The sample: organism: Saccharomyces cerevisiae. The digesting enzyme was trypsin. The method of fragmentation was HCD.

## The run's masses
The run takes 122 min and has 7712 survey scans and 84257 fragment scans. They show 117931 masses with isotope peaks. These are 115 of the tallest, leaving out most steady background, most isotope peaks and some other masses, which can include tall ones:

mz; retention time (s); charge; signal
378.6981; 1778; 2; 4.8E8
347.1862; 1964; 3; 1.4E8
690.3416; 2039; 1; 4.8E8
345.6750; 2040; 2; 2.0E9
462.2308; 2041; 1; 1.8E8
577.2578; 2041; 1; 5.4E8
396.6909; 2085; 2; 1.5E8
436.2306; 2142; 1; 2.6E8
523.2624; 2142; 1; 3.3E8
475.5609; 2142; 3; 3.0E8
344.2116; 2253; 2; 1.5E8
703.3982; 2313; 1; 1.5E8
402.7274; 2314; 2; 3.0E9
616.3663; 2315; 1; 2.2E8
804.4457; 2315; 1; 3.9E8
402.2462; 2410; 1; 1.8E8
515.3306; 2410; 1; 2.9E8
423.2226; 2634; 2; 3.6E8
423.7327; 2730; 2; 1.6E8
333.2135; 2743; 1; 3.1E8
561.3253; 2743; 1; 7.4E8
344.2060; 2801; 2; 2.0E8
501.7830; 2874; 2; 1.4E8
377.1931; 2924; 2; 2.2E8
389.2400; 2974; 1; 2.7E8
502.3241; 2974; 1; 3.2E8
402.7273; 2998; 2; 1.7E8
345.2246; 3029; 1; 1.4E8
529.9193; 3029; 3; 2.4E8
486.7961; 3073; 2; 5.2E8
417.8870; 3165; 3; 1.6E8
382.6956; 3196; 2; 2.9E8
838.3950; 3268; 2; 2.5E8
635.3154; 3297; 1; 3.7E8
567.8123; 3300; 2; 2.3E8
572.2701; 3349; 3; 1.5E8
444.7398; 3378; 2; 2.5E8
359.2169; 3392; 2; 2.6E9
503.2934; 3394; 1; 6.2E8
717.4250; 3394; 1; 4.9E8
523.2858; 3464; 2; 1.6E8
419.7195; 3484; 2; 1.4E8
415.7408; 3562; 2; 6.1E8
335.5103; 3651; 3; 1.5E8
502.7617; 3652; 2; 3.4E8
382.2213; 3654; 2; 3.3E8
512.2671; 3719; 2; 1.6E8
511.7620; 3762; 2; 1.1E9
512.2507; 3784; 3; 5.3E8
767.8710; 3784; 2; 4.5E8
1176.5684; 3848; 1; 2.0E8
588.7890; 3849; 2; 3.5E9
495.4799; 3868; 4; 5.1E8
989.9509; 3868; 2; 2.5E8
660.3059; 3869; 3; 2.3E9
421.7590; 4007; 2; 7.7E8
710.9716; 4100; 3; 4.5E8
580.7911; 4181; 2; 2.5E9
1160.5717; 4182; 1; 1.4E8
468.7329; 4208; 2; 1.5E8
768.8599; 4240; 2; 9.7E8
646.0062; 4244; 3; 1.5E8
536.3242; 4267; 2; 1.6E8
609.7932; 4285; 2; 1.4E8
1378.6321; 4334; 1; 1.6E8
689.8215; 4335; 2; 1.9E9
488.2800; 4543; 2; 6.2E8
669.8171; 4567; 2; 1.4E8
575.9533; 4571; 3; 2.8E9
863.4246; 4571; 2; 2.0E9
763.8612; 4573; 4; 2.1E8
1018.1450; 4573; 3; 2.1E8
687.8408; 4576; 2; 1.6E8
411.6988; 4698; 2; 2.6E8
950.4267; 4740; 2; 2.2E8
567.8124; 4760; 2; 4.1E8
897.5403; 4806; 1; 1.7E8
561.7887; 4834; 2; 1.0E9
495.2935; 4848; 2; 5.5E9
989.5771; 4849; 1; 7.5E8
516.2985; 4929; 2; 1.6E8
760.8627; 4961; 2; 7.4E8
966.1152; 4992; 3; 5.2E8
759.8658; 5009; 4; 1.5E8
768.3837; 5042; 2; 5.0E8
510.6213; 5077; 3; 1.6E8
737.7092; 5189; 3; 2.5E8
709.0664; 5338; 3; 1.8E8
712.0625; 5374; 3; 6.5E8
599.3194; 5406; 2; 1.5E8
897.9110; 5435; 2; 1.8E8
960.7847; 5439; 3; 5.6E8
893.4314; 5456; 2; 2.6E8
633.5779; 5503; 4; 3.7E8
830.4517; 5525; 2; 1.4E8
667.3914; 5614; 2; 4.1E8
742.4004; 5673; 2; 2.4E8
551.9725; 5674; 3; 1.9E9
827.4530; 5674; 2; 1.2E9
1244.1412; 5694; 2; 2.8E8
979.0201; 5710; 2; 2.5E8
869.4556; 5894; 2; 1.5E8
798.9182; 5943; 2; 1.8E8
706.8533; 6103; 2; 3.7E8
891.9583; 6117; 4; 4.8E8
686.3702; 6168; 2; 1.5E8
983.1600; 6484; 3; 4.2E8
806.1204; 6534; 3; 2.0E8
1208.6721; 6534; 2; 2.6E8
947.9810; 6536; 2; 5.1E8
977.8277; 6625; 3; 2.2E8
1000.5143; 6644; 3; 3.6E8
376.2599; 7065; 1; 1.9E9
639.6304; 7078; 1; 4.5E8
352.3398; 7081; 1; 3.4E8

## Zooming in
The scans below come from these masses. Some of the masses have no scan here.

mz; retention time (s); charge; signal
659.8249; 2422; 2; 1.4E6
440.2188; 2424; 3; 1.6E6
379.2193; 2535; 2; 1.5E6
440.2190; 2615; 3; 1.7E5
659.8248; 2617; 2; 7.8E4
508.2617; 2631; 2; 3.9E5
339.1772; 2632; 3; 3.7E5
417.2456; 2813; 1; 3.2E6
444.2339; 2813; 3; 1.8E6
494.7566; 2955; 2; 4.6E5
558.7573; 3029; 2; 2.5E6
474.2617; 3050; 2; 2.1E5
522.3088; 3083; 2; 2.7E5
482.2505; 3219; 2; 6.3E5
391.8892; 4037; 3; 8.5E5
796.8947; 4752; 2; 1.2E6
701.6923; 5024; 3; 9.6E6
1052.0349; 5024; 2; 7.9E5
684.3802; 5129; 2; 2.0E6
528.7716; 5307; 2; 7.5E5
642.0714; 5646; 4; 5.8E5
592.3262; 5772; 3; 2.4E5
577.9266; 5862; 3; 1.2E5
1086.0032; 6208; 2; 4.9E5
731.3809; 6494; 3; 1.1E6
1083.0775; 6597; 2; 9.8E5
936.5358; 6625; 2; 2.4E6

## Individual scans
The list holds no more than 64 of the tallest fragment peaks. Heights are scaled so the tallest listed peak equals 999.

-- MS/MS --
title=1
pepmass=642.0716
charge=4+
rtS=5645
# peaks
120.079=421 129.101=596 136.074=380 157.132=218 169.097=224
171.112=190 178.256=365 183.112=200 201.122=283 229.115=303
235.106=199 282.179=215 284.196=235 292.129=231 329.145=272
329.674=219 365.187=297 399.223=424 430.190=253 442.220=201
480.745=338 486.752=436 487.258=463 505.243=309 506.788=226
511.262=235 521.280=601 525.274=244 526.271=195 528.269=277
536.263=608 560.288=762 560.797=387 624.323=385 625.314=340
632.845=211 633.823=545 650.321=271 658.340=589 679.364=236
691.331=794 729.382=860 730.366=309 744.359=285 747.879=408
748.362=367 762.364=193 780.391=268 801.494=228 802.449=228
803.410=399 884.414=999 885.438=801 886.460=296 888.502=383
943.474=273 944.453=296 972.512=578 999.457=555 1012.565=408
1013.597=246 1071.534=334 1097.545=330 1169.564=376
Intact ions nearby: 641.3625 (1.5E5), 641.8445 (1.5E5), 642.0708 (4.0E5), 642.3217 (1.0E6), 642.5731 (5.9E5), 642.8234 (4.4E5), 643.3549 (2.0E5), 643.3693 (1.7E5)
Annotated peaks: y_5 = 521.280 | y_6 = 658.340 | y_6(2+) = 329.674 | y_7 = 729.382 | y_7(2+) = 365.187 | y_10 = 972.512 | y_10(2+) = 486.752 | y_11(2+) = 560.288 | y_12(2+) = 633.823 | y_13(2+) = 691.331 | y_14(2+) = 747.879 | b_6 = 679.364 | b_7 = 780.391 | b_8 = 943.474 | b_9 = 1071.534 | b_9(2+) = 536.263 | b_11(2+) = 650.321 | y_12-17(2+) = 625.314 | y_15-17(2+) = 803.410 | VA internal = 171.112 | FS internal = 235.106 | YQ internal = 292.129 | immonium F = 120.079 | immonium Y = 136.074
Best candidate: LKDNHATYQLDFFSGVAHGFAAR (0.75); else none of these (0.25)

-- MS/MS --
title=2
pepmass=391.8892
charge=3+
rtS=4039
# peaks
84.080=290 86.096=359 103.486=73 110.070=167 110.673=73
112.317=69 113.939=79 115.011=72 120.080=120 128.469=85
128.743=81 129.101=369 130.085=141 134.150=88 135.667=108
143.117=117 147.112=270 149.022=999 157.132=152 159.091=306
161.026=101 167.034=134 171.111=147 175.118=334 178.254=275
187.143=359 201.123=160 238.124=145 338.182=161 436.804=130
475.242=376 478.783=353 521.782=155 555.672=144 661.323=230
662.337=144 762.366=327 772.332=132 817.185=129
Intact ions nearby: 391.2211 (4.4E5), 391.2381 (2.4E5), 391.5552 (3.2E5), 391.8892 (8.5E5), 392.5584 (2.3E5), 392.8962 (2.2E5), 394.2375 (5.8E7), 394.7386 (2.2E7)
Annotated peaks: y_1 = 175.118 | y_2 = 338.182 | y_3 = 475.242 | y_3(2+) = 238.124 | y_4 = 661.323 | y_5 = 762.366 | immonium K-17 = 84.080 | immonium L/I = 86.096 | immonium H = 110.070 | immonium W = 159.091
Best candidate: KVALTWHYR (0.99)

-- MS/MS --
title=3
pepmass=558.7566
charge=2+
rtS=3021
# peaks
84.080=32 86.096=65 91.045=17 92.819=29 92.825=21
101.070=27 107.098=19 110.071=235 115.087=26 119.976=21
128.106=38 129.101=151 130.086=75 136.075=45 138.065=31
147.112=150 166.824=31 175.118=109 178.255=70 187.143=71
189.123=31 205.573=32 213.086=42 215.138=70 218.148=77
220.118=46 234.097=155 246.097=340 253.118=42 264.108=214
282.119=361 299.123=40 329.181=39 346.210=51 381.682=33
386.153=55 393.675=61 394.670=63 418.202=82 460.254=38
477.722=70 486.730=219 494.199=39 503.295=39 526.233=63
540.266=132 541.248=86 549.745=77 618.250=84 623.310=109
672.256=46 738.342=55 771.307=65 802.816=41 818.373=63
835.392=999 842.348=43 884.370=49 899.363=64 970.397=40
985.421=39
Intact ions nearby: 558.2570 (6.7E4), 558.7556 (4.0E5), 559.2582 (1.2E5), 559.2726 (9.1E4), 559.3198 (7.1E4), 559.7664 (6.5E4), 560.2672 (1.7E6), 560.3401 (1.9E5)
Annotated peaks: y_1 = 147.112 | y_2 = 218.148 | y_3 = 346.210 | y_4 = 460.254 | y_5 = 623.310 | y_6 = 738.342 | y_7 = 835.392 | y_7(2+) = 418.202 | y_8(2+) = 486.730 | b_3 = 282.119 | b_5 = 494.199 | b_7 = 771.307 | b_7(2+) = 386.153 | b_8 = 899.363 | b_9 = 970.397 | y_1-18 = 129.101 | y_1-17 = 130.086 | y_3-17 = 329.181 | y_7-17 = 818.373 | y_8-18(2+) = 477.722 | b_3-18 = 264.108 | precursor-18(2+) = 549.745 | PD internal = 213.086 | PDYNQ internal = 618.250 | immonium K-17 = 84.080 | immonium Q = 101.070 | immonium H = 110.071 | immonium Y = 136.075
Best candidate: GSHPDYNQAK (0.99)

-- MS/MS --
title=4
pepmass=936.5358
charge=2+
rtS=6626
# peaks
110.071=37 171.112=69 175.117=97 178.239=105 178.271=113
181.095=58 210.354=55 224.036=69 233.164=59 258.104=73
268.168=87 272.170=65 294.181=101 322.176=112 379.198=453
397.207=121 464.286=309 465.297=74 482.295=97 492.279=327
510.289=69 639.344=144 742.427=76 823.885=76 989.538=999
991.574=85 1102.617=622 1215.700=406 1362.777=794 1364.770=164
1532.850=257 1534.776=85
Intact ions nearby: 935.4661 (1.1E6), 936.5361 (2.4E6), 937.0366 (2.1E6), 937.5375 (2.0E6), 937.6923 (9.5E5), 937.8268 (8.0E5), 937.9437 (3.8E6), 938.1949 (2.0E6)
Annotated peaks: y_1 = 175.117 | y_8 = 989.538 | y_9 = 1102.617 | y_10 = 1215.700 | y_11 = 1362.777 | b_4 = 397.207 | b_5 = 510.289 | b_3-18 = 322.176 | b_4-18 = 379.198 | b_5-18 = 492.279 | b_6-18 = 639.344 | a_5 = 482.295 | IG internal = 171.112
Best candidate: EPIGIFILPNETLFIR (0.90)

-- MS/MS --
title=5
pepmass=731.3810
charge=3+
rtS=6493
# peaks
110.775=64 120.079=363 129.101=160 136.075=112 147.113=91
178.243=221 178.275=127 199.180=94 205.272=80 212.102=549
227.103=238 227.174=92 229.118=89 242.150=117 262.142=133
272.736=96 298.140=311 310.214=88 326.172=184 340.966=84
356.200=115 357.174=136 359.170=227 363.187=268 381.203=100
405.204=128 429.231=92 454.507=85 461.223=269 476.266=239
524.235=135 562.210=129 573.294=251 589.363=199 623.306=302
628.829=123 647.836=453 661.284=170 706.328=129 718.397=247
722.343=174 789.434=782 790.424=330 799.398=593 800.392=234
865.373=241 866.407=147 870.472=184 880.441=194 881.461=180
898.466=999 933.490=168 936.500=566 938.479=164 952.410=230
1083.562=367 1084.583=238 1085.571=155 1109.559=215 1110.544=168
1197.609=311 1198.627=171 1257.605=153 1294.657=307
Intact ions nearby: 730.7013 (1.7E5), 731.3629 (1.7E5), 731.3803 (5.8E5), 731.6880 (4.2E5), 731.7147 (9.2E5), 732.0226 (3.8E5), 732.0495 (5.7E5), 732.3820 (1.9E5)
Annotated peaks: y_1 = 147.113 | y_2 = 262.142 | y_3 = 363.187 | y_4 = 476.266 | y_5 = 589.363 | y_6 = 718.397 | y_7 = 789.434 | y_8 = 936.500 | y_9 = 1083.562 | y_10 = 1197.609 | y_11 = 1294.657 | y_11(2+) = 647.836 | b_5 = 573.294 | b_7 = 799.398 | b_8 = 898.466 | b_10 = 1109.559 | b_11(2+) = 628.829 | y_1-18 = 129.101 | b_3-17 = 356.200 | b_8-18 = 880.441 | a_8 = 870.472 | IL-28 internal = 199.180 | PN internal = 212.102 | PE internal = 227.103 | IL internal = 227.174 | EV internal = 229.118 | PEA internal = 298.140 | PEV internal = 326.172 | PNF internal = 359.170 | PEAPE internal = 524.235 | PEAPEV internal = 623.306 | immonium F = 120.079
Best candidate: KFPEAPEVPNFFAEILTDK (0.99)

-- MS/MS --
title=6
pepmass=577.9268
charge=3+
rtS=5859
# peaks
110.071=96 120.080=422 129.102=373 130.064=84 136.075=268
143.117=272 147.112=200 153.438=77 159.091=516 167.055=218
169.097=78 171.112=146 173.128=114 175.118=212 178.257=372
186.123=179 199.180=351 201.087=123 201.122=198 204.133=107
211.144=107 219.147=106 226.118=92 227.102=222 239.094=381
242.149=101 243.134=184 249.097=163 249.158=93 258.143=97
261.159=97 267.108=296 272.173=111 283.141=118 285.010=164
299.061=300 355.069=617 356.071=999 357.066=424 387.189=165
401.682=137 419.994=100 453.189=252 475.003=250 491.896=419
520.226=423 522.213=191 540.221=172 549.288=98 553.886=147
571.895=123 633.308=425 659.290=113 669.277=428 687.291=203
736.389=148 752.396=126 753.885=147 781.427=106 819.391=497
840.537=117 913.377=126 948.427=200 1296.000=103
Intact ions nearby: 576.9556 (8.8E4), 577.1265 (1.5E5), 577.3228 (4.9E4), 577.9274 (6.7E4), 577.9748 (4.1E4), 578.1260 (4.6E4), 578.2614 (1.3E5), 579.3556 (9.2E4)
Annotated peaks: y_1 = 147.112 | y_4 = 520.226 | y_5 = 633.308 | y_6 = 819.391 | y_7 = 948.427 | b_2 = 267.108 | b_3 = 453.189 | b_3(2+) = 227.102 | b_4 = 540.221 | b_5 = 687.291 | b_7 = 913.377 | y_1-18 = 129.102 | y_2-18 = 258.143 | y_3-18 = 387.189 | y_6-17(2+) = 401.682 | b_2-18 = 249.097 | b_4-18 = 522.213 | b_5-18 = 669.277 | a_5 = 659.290 | immonium H = 110.071 | immonium F = 120.080 | immonium W = 159.091
Best candidate: EHWSFPEWIDEEK (0.99)

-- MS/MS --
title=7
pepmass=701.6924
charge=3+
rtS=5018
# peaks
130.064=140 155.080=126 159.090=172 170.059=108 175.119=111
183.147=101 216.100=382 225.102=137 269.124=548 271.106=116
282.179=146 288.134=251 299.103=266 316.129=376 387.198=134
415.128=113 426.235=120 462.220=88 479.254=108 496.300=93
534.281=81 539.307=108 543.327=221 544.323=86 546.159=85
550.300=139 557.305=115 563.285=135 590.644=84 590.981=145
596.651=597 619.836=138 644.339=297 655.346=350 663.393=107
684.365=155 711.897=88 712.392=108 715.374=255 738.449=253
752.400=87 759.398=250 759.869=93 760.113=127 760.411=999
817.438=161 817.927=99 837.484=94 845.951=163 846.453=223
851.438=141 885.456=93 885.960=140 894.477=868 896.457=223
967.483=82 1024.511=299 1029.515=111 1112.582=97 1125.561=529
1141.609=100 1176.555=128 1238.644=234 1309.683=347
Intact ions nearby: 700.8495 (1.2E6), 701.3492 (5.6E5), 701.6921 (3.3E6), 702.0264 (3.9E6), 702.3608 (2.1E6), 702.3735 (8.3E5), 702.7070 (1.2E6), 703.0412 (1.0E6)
Annotated peaks: y_1 = 175.119 | y_5 = 543.327 | y_7 = 759.398 | y_8 = 896.457 | y_9 = 967.483 | y_10 = 1024.511 | y_11 = 1125.561 | y_11(2+) = 563.285 | y_12 = 1238.644 | y_12(2+) = 619.836 | y_13 = 1309.683 | y_13(2+) = 655.346 | y_14(2+) = 711.897 | y_15(2+) = 760.411 | y_16(2+) = 817.438 | y_17(2+) = 845.951 | y_18(2+) = 894.477 | y_18(3+) = 596.651 | b_2 = 316.129 | y_18-18(2+) = 885.456 | y_18-17(2+) = 885.960 | a_2 = 288.134 | PG internal = 155.080 | PGN internal = 269.124 | PIA internal = 282.179 | PGNPIA internal = 550.300 | immonium W = 159.090 | y_14(2+)+i = 712.392 | y_17(2+)+i = 846.453
Best candidate: WEPGNPIAITGAHTDSPALR (0.99)

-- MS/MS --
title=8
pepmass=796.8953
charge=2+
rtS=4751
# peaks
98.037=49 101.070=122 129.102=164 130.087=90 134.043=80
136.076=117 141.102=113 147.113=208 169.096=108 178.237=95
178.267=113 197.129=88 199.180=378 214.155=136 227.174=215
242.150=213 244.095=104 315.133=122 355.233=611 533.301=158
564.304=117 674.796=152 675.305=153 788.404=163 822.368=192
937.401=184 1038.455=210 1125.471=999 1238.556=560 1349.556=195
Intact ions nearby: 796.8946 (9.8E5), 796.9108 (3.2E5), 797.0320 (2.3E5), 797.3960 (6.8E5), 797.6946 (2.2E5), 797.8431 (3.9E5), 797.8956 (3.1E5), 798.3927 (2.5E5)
Annotated peaks: y_1 = 147.113 | y_5 = 533.301 | y_7 = 822.368 | y_8 = 937.401 | y_9 = 1038.455 | y_10 = 1125.471 | y_11 = 1238.556 | b_2 = 227.174 | b_3 = 355.233 | y_1-18 = 129.102 | y_1-17 = 130.087 | y_12-18(2+) = 674.796 | y_12-17(2+) = 675.305 | a_2 = 199.180 | LQ-28 internal = 214.155 | LQ internal = 242.150 | immonium Q = 101.070
Best candidate: LLQISTDC[+71.0371]DSDALK (0.90)

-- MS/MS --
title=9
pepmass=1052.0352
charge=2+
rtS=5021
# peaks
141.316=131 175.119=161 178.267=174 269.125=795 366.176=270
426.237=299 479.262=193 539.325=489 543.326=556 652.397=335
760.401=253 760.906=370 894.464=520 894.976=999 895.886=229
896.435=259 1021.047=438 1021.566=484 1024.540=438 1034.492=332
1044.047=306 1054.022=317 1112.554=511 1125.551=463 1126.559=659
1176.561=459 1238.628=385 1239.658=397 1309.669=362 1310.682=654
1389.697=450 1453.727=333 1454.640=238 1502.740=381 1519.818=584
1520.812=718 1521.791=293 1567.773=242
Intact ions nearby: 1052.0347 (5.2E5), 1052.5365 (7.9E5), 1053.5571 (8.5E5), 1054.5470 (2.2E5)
Same neutral mass as scan 7, in a different charge state and at about the same time. Shared peaks include that scan's y_1, y_5, y_11, y_12, y_13, y_15(2+) and y_18(2+).
Annotated peaks: y_1 = 175.119 | y_5 = 543.326 | y_8 = 896.435 | y_11 = 1125.551 | y_12 = 1238.628 | y_13 = 1309.669 | y_15 = 1519.818 | y_15(2+) = 760.401 | y_18(2+) = 894.464 | PGNP internal = 366.176 | y_15(2+)+i = 760.906 | y_15+i = 1520.812
Best candidate: WEPGNPIAITGAHTDSPALR (0.90)

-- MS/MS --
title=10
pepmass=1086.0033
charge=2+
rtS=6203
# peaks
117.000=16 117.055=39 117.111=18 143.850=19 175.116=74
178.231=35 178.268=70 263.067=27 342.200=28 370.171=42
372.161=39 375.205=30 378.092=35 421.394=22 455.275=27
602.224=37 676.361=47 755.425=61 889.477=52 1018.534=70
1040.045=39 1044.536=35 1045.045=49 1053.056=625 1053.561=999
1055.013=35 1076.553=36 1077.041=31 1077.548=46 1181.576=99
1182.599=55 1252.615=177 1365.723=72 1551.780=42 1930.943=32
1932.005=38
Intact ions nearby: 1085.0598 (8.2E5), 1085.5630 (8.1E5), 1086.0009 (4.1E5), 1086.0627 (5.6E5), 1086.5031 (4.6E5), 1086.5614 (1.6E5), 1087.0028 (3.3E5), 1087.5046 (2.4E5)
Annotated peaks: y_1 = 175.116 | y_3 = 375.205 | y_6 = 676.361 | y_8 = 889.477 | y_9 = 1018.534 | y_10 = 1181.576 | y_11 = 1252.615 | y_12 = 1365.723 | y_13 = 1551.780 | b_3-18 = 372.161 | b_5-18 = 602.224
Best candidate: EIM[Oxidation]DDWLAYENVTSLEAR (0.99)

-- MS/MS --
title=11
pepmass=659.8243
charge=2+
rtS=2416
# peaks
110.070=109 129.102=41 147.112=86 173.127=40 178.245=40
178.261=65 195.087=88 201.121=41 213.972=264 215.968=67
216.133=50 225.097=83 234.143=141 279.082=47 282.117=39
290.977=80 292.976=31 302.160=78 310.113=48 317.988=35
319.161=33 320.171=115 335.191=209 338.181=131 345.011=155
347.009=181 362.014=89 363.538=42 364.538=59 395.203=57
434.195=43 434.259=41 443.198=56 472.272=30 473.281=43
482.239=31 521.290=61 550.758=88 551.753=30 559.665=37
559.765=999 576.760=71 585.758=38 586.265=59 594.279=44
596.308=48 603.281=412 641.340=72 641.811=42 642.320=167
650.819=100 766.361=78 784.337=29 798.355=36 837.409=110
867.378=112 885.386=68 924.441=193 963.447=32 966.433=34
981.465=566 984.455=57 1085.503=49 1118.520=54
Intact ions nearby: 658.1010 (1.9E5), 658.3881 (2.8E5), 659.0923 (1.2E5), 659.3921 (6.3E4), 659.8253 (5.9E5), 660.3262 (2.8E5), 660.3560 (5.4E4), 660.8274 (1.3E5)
Annotated peaks: y_1 = 147.112 | y_2 = 234.143 | y_3 = 335.191 | y_4 = 434.259 | y_5 = 521.290 | y_8 = 837.409 | y_9 = 924.441 | y_10 = 981.465 | y_11 = 1118.520 | y_11(2+) = 559.765 | y_12(2+) = 603.281 | b_2 = 201.121 | b_3 = 338.181 | b_4 = 395.203 | b_5 = 482.239 | b_8 = 798.355 | b_9 = 885.386 | b_9(2+) = 443.198 | b_10 = 984.455 | b_11 = 1085.503 | y_1-18 = 129.102 | y_2-18 = 216.133 | y_10-18 = 963.447 | y_11-18(2+) = 550.758 | y_12-18(2+) = 594.279 | b_3-18 = 320.171 | b_9-18 = 867.378 | b_9-18(2+) = 434.195 | b_10-18 = 966.433 | a_2 = 173.127 | precursor-18(2+) = 650.819 | HG internal = 195.087 | SH internal = 225.097 | SHG internal = 282.117 | immonium H = 110.070
Best candidate: ISHGSAC[+71.0371]ASVTSK (0.90)

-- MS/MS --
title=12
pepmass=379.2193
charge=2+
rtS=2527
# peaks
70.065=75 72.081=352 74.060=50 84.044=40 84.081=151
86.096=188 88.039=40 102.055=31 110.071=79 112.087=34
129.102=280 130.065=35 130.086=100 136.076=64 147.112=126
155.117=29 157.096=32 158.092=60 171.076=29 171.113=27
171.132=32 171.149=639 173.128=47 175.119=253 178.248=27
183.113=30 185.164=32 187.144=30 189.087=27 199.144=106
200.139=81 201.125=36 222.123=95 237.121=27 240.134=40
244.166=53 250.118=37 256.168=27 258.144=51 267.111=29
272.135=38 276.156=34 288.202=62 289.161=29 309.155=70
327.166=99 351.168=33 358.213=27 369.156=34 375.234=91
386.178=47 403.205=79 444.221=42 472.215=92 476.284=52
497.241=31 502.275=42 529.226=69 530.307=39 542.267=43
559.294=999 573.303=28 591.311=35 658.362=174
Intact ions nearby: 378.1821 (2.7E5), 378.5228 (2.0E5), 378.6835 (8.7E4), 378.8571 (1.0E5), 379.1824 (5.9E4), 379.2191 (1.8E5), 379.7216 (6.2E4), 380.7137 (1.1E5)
Annotated peaks: y_1 = 175.119 | y_2 = 289.161 | y_3 = 403.205 | y_4 = 502.275 | y_5 = 559.294 | y_6 = 658.362 | b_2 = 199.144 | b_3 = 256.168 | y_1-17 = 158.092 | y_2-17 = 272.135 | y_3-17 = 386.178 | y_5-17 = 542.267 | a_2 = 171.149 | VG-28 internal = 129.102 | VG internal = 157.096 | immonium V = 72.081 | immonium R-17 = 112.087
Best candidate: VVGVNNR (0.99)
Probably mixed in: ERGEADTSLR, 3+, precursor 378.52. Ions: y_2 = 288.202 | y_3 = 375.234 | b_4 = 472.215 | y_4 = 476.284 | y_5 = 591.311

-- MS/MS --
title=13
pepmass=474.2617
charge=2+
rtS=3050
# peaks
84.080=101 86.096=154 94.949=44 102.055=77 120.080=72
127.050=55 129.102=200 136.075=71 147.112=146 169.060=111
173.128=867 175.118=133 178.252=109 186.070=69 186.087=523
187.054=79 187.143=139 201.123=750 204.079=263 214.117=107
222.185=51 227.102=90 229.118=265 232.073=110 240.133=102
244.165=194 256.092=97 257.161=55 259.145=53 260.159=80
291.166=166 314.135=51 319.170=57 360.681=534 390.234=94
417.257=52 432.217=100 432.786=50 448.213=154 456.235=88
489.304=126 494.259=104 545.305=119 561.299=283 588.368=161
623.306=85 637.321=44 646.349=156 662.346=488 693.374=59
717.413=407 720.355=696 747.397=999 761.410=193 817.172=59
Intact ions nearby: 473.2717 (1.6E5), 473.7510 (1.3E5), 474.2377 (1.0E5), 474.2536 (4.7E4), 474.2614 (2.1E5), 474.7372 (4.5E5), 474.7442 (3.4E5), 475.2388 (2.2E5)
Annotated peaks: y_1 = 175.118 | y_3 = 432.217 | y_4 = 545.305 | y_5 = 646.349 | y_6 = 747.397 | b_2 = 201.123 | a_2 = 173.128 | immonium L/I = 86.096 | immonium E = 102.055
Best candidate: TVTTLQER (0.99)
Probably mixed in: ANVTIEGSR, 2+, precursor 473.75. Ions: b_2 = 186.087 | y_3 = 319.170 | y_4 = 448.213 | y_5 = 561.299 | y_6 = 662.346 | y_7 = 761.410

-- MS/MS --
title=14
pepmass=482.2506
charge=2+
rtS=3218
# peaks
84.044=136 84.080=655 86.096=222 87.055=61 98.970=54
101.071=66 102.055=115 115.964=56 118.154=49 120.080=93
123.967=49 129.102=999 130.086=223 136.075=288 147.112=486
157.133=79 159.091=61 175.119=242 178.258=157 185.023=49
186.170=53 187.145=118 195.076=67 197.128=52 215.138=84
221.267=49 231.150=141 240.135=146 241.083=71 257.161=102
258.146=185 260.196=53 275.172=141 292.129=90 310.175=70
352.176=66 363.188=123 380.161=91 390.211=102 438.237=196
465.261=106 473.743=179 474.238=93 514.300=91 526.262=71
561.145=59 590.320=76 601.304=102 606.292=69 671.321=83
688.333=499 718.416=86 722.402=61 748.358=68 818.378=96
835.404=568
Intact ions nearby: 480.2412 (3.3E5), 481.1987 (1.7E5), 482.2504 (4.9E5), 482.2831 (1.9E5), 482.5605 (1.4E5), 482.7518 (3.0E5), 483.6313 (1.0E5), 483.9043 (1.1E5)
Annotated peaks: y_1 = 147.112 | y_2 = 275.172 | y_3 = 438.237 | y_4 = 601.304 | y_5 = 688.333 | y_6 = 835.404 | b_4 = 526.262 | y_1-18 = 129.102 | y_1-17 = 130.086 | y_2-18 = 257.161 | y_2-17 = 258.146 | y_6-17 = 818.378 | b_5-18 = 671.321 | precursor-17(2+) = 473.743 | immonium Q-17 = 84.044 | immonium K-17 = 84.080 | immonium Q = 101.071 | immonium F = 120.080 | immonium Y = 136.075
Best candidate: KFSYYQK (0.99)

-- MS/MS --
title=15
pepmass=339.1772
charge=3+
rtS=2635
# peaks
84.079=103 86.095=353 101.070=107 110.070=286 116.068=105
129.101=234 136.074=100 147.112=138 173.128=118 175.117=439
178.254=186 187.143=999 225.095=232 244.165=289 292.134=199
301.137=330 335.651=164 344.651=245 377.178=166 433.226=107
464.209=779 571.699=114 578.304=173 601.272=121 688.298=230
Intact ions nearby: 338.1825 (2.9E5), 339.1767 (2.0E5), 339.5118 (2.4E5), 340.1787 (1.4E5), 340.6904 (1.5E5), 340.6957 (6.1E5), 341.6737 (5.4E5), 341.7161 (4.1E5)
Annotated peaks: y_1 = 175.117 | y_3 = 377.178 | y_4 = 464.209 | y_5 = 601.272 | y_5(2+) = 301.137 | y_6 = 688.298 | y_6(2+) = 344.651 | y_5-18(2+) = 292.134 | y_6-18(2+) = 335.651 | a_2 = 187.143 | immonium L/I = 86.095 | immonium H = 110.070
Best candidate: TILSHSSDR (0.99)

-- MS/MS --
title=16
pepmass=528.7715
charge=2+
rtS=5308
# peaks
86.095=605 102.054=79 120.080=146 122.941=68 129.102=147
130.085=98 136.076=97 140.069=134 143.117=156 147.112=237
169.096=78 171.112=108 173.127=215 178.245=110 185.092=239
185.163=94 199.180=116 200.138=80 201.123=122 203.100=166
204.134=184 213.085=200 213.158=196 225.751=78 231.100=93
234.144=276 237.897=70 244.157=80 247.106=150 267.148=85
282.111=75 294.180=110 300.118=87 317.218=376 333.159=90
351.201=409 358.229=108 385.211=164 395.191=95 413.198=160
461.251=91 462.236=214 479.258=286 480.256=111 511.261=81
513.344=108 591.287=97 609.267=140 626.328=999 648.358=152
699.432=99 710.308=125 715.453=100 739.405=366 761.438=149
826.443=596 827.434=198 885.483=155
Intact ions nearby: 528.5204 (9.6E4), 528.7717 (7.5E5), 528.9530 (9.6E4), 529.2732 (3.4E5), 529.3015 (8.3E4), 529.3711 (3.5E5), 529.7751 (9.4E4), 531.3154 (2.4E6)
Annotated peaks: y_1 = 147.112 | y_2 = 294.180 | y_3 = 351.201 | y_4 = 479.258 | y_5 = 626.328 | y_6 = 739.405 | y_7 = 826.443 | y_1-18 = 129.102 | y_1-17 = 130.085 | y_4-18 = 461.251 | y_4-17 = 462.236 | b_2-18 = 213.085 | b_3-18 = 300.118 | b_4-18 = 413.198 | a_1 = 102.054 | a_2 = 203.100 | SL-28 internal = 173.127 | SL internal = 201.123 | immonium L/I = 86.095 | immonium F = 120.080
Best candidate: ETSLFQGFK (0.99)

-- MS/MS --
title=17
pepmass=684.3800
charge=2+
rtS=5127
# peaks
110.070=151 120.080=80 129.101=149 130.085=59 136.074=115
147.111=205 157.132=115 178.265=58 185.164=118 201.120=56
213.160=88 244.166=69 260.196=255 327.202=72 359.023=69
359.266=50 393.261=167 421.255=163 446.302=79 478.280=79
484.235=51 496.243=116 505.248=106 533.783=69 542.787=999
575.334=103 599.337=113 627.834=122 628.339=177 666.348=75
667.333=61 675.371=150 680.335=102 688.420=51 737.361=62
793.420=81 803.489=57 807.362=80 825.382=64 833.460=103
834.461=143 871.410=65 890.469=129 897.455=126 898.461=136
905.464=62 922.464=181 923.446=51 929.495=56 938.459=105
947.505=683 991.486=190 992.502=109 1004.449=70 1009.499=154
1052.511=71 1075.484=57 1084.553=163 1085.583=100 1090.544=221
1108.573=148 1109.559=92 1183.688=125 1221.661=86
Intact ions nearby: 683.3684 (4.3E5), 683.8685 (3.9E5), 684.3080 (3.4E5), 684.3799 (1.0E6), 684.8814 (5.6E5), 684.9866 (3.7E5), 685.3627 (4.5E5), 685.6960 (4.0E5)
Annotated peaks: y_1 = 147.111 | y_2 = 260.196 | y_3 = 359.266 | y_4 = 446.302 | y_5 = 575.334 | y_6 = 688.420 | y_8 = 890.469 | y_9 = 947.505 | y_10 = 1084.553 | y_10(2+) = 542.787 | y_11(2+) = 599.337 | y_12(2+) = 627.834 | b_4 = 421.255 | b_5 = 478.280 | b_7 = 680.335 | b_8 = 793.420 | b_9 = 922.464 | b_10 = 1009.499 | b_10(2+) = 505.248 | b_11 = 1108.573 | b_12 = 1221.661 | y_1-18 = 129.101 | y_1-17 = 130.085 | y_9-18 = 929.495 | y_10-18(2+) = 533.783 | b_10-18 = 991.486 | b_10-18(2+) = 496.243 | b_11-18 = 1090.544 | a_4 = 393.261 | precursor-18(2+) = 675.371 | VL-28 internal = 185.164 | VL internal = 213.160 | immonium H = 110.070 | y_12(2+)+i = 628.339
Best candidate: LGIHGSDIESVLK (0.99)

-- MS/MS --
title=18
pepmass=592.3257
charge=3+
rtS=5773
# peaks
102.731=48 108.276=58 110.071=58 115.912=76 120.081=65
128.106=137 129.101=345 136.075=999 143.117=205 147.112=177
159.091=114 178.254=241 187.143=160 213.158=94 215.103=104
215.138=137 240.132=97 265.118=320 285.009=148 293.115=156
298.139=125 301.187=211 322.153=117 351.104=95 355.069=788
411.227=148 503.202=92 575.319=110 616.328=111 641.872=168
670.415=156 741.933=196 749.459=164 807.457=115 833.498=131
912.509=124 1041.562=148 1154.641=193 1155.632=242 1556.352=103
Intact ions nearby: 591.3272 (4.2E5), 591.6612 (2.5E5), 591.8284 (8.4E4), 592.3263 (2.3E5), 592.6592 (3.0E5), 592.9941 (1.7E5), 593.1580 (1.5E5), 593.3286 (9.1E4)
Annotated peaks: y_1 = 147.112 | y_6 = 749.459 | y_7 = 912.509 | y_8 = 1041.562 | y_9 = 1154.641 | y_10(2+) = 641.872 | y_12(2+) = 741.933 | b_2 = 293.115 | y_1-18 = 129.101 | a_2 = 265.118 | immonium Y = 136.075
Best candidate: YESLKLEYYNLLVK (0.99)

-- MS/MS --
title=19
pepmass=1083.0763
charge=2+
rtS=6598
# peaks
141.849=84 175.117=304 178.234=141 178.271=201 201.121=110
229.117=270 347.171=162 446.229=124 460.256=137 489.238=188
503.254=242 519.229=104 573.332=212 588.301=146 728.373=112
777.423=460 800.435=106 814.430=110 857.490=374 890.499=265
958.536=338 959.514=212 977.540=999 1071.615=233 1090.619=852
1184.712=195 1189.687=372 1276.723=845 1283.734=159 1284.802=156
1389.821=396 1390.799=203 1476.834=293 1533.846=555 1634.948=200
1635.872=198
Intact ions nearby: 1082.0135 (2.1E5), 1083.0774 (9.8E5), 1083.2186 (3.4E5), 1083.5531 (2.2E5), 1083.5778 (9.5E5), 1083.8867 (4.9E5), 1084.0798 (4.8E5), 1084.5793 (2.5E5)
Annotated peaks: y_1 = 175.117 | y_3 = 347.171 | y_4 = 460.256 | y_5 = 573.332 | y_7 = 777.423 | y_8 = 890.499 | y_9 = 977.540 | y_10 = 1090.619 | y_11 = 1189.687 | y_12 = 1276.723 | y_13 = 1389.821 | y_14 = 1476.834 | y_15 = 1533.846 | b_2 = 229.117 | y_9-18 = 959.514 | a_2 = 201.121
Best candidate: VETNSTGSLSVISLGFLLGDR (0.99)

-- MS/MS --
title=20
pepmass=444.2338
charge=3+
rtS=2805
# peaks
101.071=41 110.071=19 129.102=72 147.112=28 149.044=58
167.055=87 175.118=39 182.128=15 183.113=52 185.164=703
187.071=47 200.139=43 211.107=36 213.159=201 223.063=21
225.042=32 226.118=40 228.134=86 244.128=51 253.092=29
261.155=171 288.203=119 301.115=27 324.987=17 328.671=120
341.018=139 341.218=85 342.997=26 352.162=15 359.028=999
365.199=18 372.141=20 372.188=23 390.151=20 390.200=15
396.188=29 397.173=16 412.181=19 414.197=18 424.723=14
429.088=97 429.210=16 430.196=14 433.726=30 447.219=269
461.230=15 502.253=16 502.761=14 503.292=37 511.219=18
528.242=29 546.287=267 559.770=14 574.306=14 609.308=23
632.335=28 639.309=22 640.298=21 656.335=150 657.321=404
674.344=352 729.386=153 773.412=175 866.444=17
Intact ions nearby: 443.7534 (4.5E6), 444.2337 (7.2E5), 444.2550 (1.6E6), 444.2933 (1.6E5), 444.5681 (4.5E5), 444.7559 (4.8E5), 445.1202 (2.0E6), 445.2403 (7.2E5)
Annotated peaks: y_1 = 175.118 | y_5 = 503.292 | y_6 = 632.335 | y_7 = 729.386 | y_7(2+) = 365.199 | y_8 = 866.444 | y_8(2+) = 433.726 | y_9(2+) = 502.253 | y_10(2+) = 559.770 | y_11(2+) = 609.308 | b_2 = 213.159 | y_8-18(2+) = 424.723 | a_2 = 185.164 | VDH internal = 352.162 | DHH internal = 390.151 | immonium H = 110.071
Best candidate: LVDHHPEGLSAR (0.99)
Probably mixed in: IVQVGENK, 2+, precursor 443.75. Ions: y_1 = 147.112 | y_2 = 261.155 | b_3 = 341.218 | y_3 = 390.200 | y_4 = 447.219 | y_5 = 546.287 | y_6 = 674.344 | y_7 = 773.412

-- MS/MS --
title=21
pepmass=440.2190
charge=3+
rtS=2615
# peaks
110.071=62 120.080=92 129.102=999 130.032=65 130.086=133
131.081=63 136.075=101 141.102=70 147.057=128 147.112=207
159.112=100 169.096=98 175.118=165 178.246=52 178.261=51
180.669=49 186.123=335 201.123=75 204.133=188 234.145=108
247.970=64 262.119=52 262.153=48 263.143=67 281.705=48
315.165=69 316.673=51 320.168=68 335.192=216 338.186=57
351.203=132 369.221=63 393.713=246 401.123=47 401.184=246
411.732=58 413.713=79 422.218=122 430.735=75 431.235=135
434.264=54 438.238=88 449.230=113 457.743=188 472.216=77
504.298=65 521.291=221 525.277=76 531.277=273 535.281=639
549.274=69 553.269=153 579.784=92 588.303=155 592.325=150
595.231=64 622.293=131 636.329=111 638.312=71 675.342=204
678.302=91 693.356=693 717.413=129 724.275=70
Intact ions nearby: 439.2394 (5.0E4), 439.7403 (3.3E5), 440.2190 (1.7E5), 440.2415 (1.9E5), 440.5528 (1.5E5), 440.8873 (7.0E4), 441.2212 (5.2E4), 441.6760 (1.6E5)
The same neutral mass as scan 11, at another charge, but 3 min later. Shared peaks include scan 11's b_2, b_3, y_1, y_2, y_3, y_4 and y_5.
Annotated peaks: y_1 = 147.112 | y_2 = 234.145 | y_3 = 335.192 | y_4 = 434.264 | y_5 = 521.291 | y_6 = 592.325 | b_2 = 201.123 | b_3 = 338.186 | b_6 = 553.269 | y_1-18 = 129.102 | y_1-17 = 130.086 | b_3-18 = 320.168 | a_6 = 525.277 | immonium H = 110.071
Best candidate: ISHGSAC[+71.0371]ASVTSK (0.90)

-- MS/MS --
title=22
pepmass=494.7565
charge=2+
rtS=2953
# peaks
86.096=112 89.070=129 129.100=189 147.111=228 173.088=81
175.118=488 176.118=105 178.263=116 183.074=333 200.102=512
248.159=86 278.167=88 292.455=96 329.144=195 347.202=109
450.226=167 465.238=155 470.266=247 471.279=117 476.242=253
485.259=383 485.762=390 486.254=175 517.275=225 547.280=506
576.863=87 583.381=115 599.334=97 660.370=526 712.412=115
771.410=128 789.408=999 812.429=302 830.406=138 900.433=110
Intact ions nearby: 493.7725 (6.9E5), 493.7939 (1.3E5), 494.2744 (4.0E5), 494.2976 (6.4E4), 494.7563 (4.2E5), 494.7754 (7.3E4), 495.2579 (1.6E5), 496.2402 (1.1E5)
Annotated peaks: y_1 = 175.118 | y_3 = 347.202 | y_4 = 476.242 | y_5 = 547.280 | y_6 = 660.370 | y_7 = 789.408 | b_2 = 200.102 | b_3 = 329.144 | y_8-17 = 900.433 | y_8-18(2+) = 450.226 | b_2-17 = 183.074 | immonium L/I = 86.096
Best candidate: AQELAEATR (0.99)

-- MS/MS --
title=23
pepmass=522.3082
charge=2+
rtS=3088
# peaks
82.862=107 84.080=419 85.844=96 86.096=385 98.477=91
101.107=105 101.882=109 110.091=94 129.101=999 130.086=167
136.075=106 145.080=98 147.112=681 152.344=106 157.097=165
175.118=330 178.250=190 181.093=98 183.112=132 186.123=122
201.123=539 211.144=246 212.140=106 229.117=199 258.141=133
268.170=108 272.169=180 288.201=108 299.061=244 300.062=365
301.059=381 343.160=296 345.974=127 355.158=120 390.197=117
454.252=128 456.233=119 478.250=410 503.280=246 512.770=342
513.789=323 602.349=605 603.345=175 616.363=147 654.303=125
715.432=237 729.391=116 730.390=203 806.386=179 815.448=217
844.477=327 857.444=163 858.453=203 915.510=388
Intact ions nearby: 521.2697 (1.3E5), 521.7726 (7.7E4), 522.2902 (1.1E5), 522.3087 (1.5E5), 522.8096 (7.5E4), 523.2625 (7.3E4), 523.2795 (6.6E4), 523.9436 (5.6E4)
Annotated peaks: y_1 = 147.112 | y_3 = 390.197 | y_4 = 503.280 | y_5 = 616.363 | y_6 = 715.432 | y_7 = 844.477 | y_8 = 915.510 | y_1-18 = 129.101 | y_1-17 = 130.086 | y_2-18 = 258.141 | b_2-17 = 183.112 | a_1 = 101.107 | precursor-17(2+) = 513.789 | immonium K-17 = 84.080 | immonium L/I = 86.096
Best candidate: KAEVILNEK (0.99)

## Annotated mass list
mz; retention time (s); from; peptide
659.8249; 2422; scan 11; ISHGSAC[+71.0371]ASVTSK
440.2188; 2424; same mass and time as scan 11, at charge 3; ISHGSAC[+71.0371]ASVTSK
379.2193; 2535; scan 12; VVGVNNR
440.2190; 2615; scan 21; ISHGSAC[+71.0371]ASVTSK
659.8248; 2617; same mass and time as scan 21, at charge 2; ISHGSAC[+71.0371]ASVTSK
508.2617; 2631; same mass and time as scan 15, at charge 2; TILSHSSDR
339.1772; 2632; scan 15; TILSHSSDR
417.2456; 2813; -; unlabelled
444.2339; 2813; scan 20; LVDHHPEGLSAR
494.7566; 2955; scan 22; AQELAEATR
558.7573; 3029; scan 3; GSHPDYNQAK
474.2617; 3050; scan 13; TVTTLQER
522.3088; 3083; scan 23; KAEVILNEK
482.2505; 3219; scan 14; KFSYYQK
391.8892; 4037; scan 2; KVALTWHYR
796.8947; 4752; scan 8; LLQISTDC[+71.0371]DSDALK
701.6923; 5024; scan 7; WEPGNPIAITGAHTDSPALR
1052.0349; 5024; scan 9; WEPGNPIAITGAHTDSPALR
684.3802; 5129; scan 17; LGIHGSDIESVLK
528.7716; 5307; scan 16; ETSLFQGFK
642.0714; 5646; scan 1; LKDNHATYQLDFFSGVAHGFAAR (uncertain)
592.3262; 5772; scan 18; YESLKLEYYNLLVK
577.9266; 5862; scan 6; EHWSFPEWIDEEK
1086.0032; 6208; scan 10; EIM[Oxidation]DDWLAYENVTSLEAR
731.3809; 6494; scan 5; KFPEAPEVPNFFAEILTDK
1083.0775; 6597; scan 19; VETNSTGSLSVISLGFLLGDR
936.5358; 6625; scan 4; EPIGIFILPNETLFIR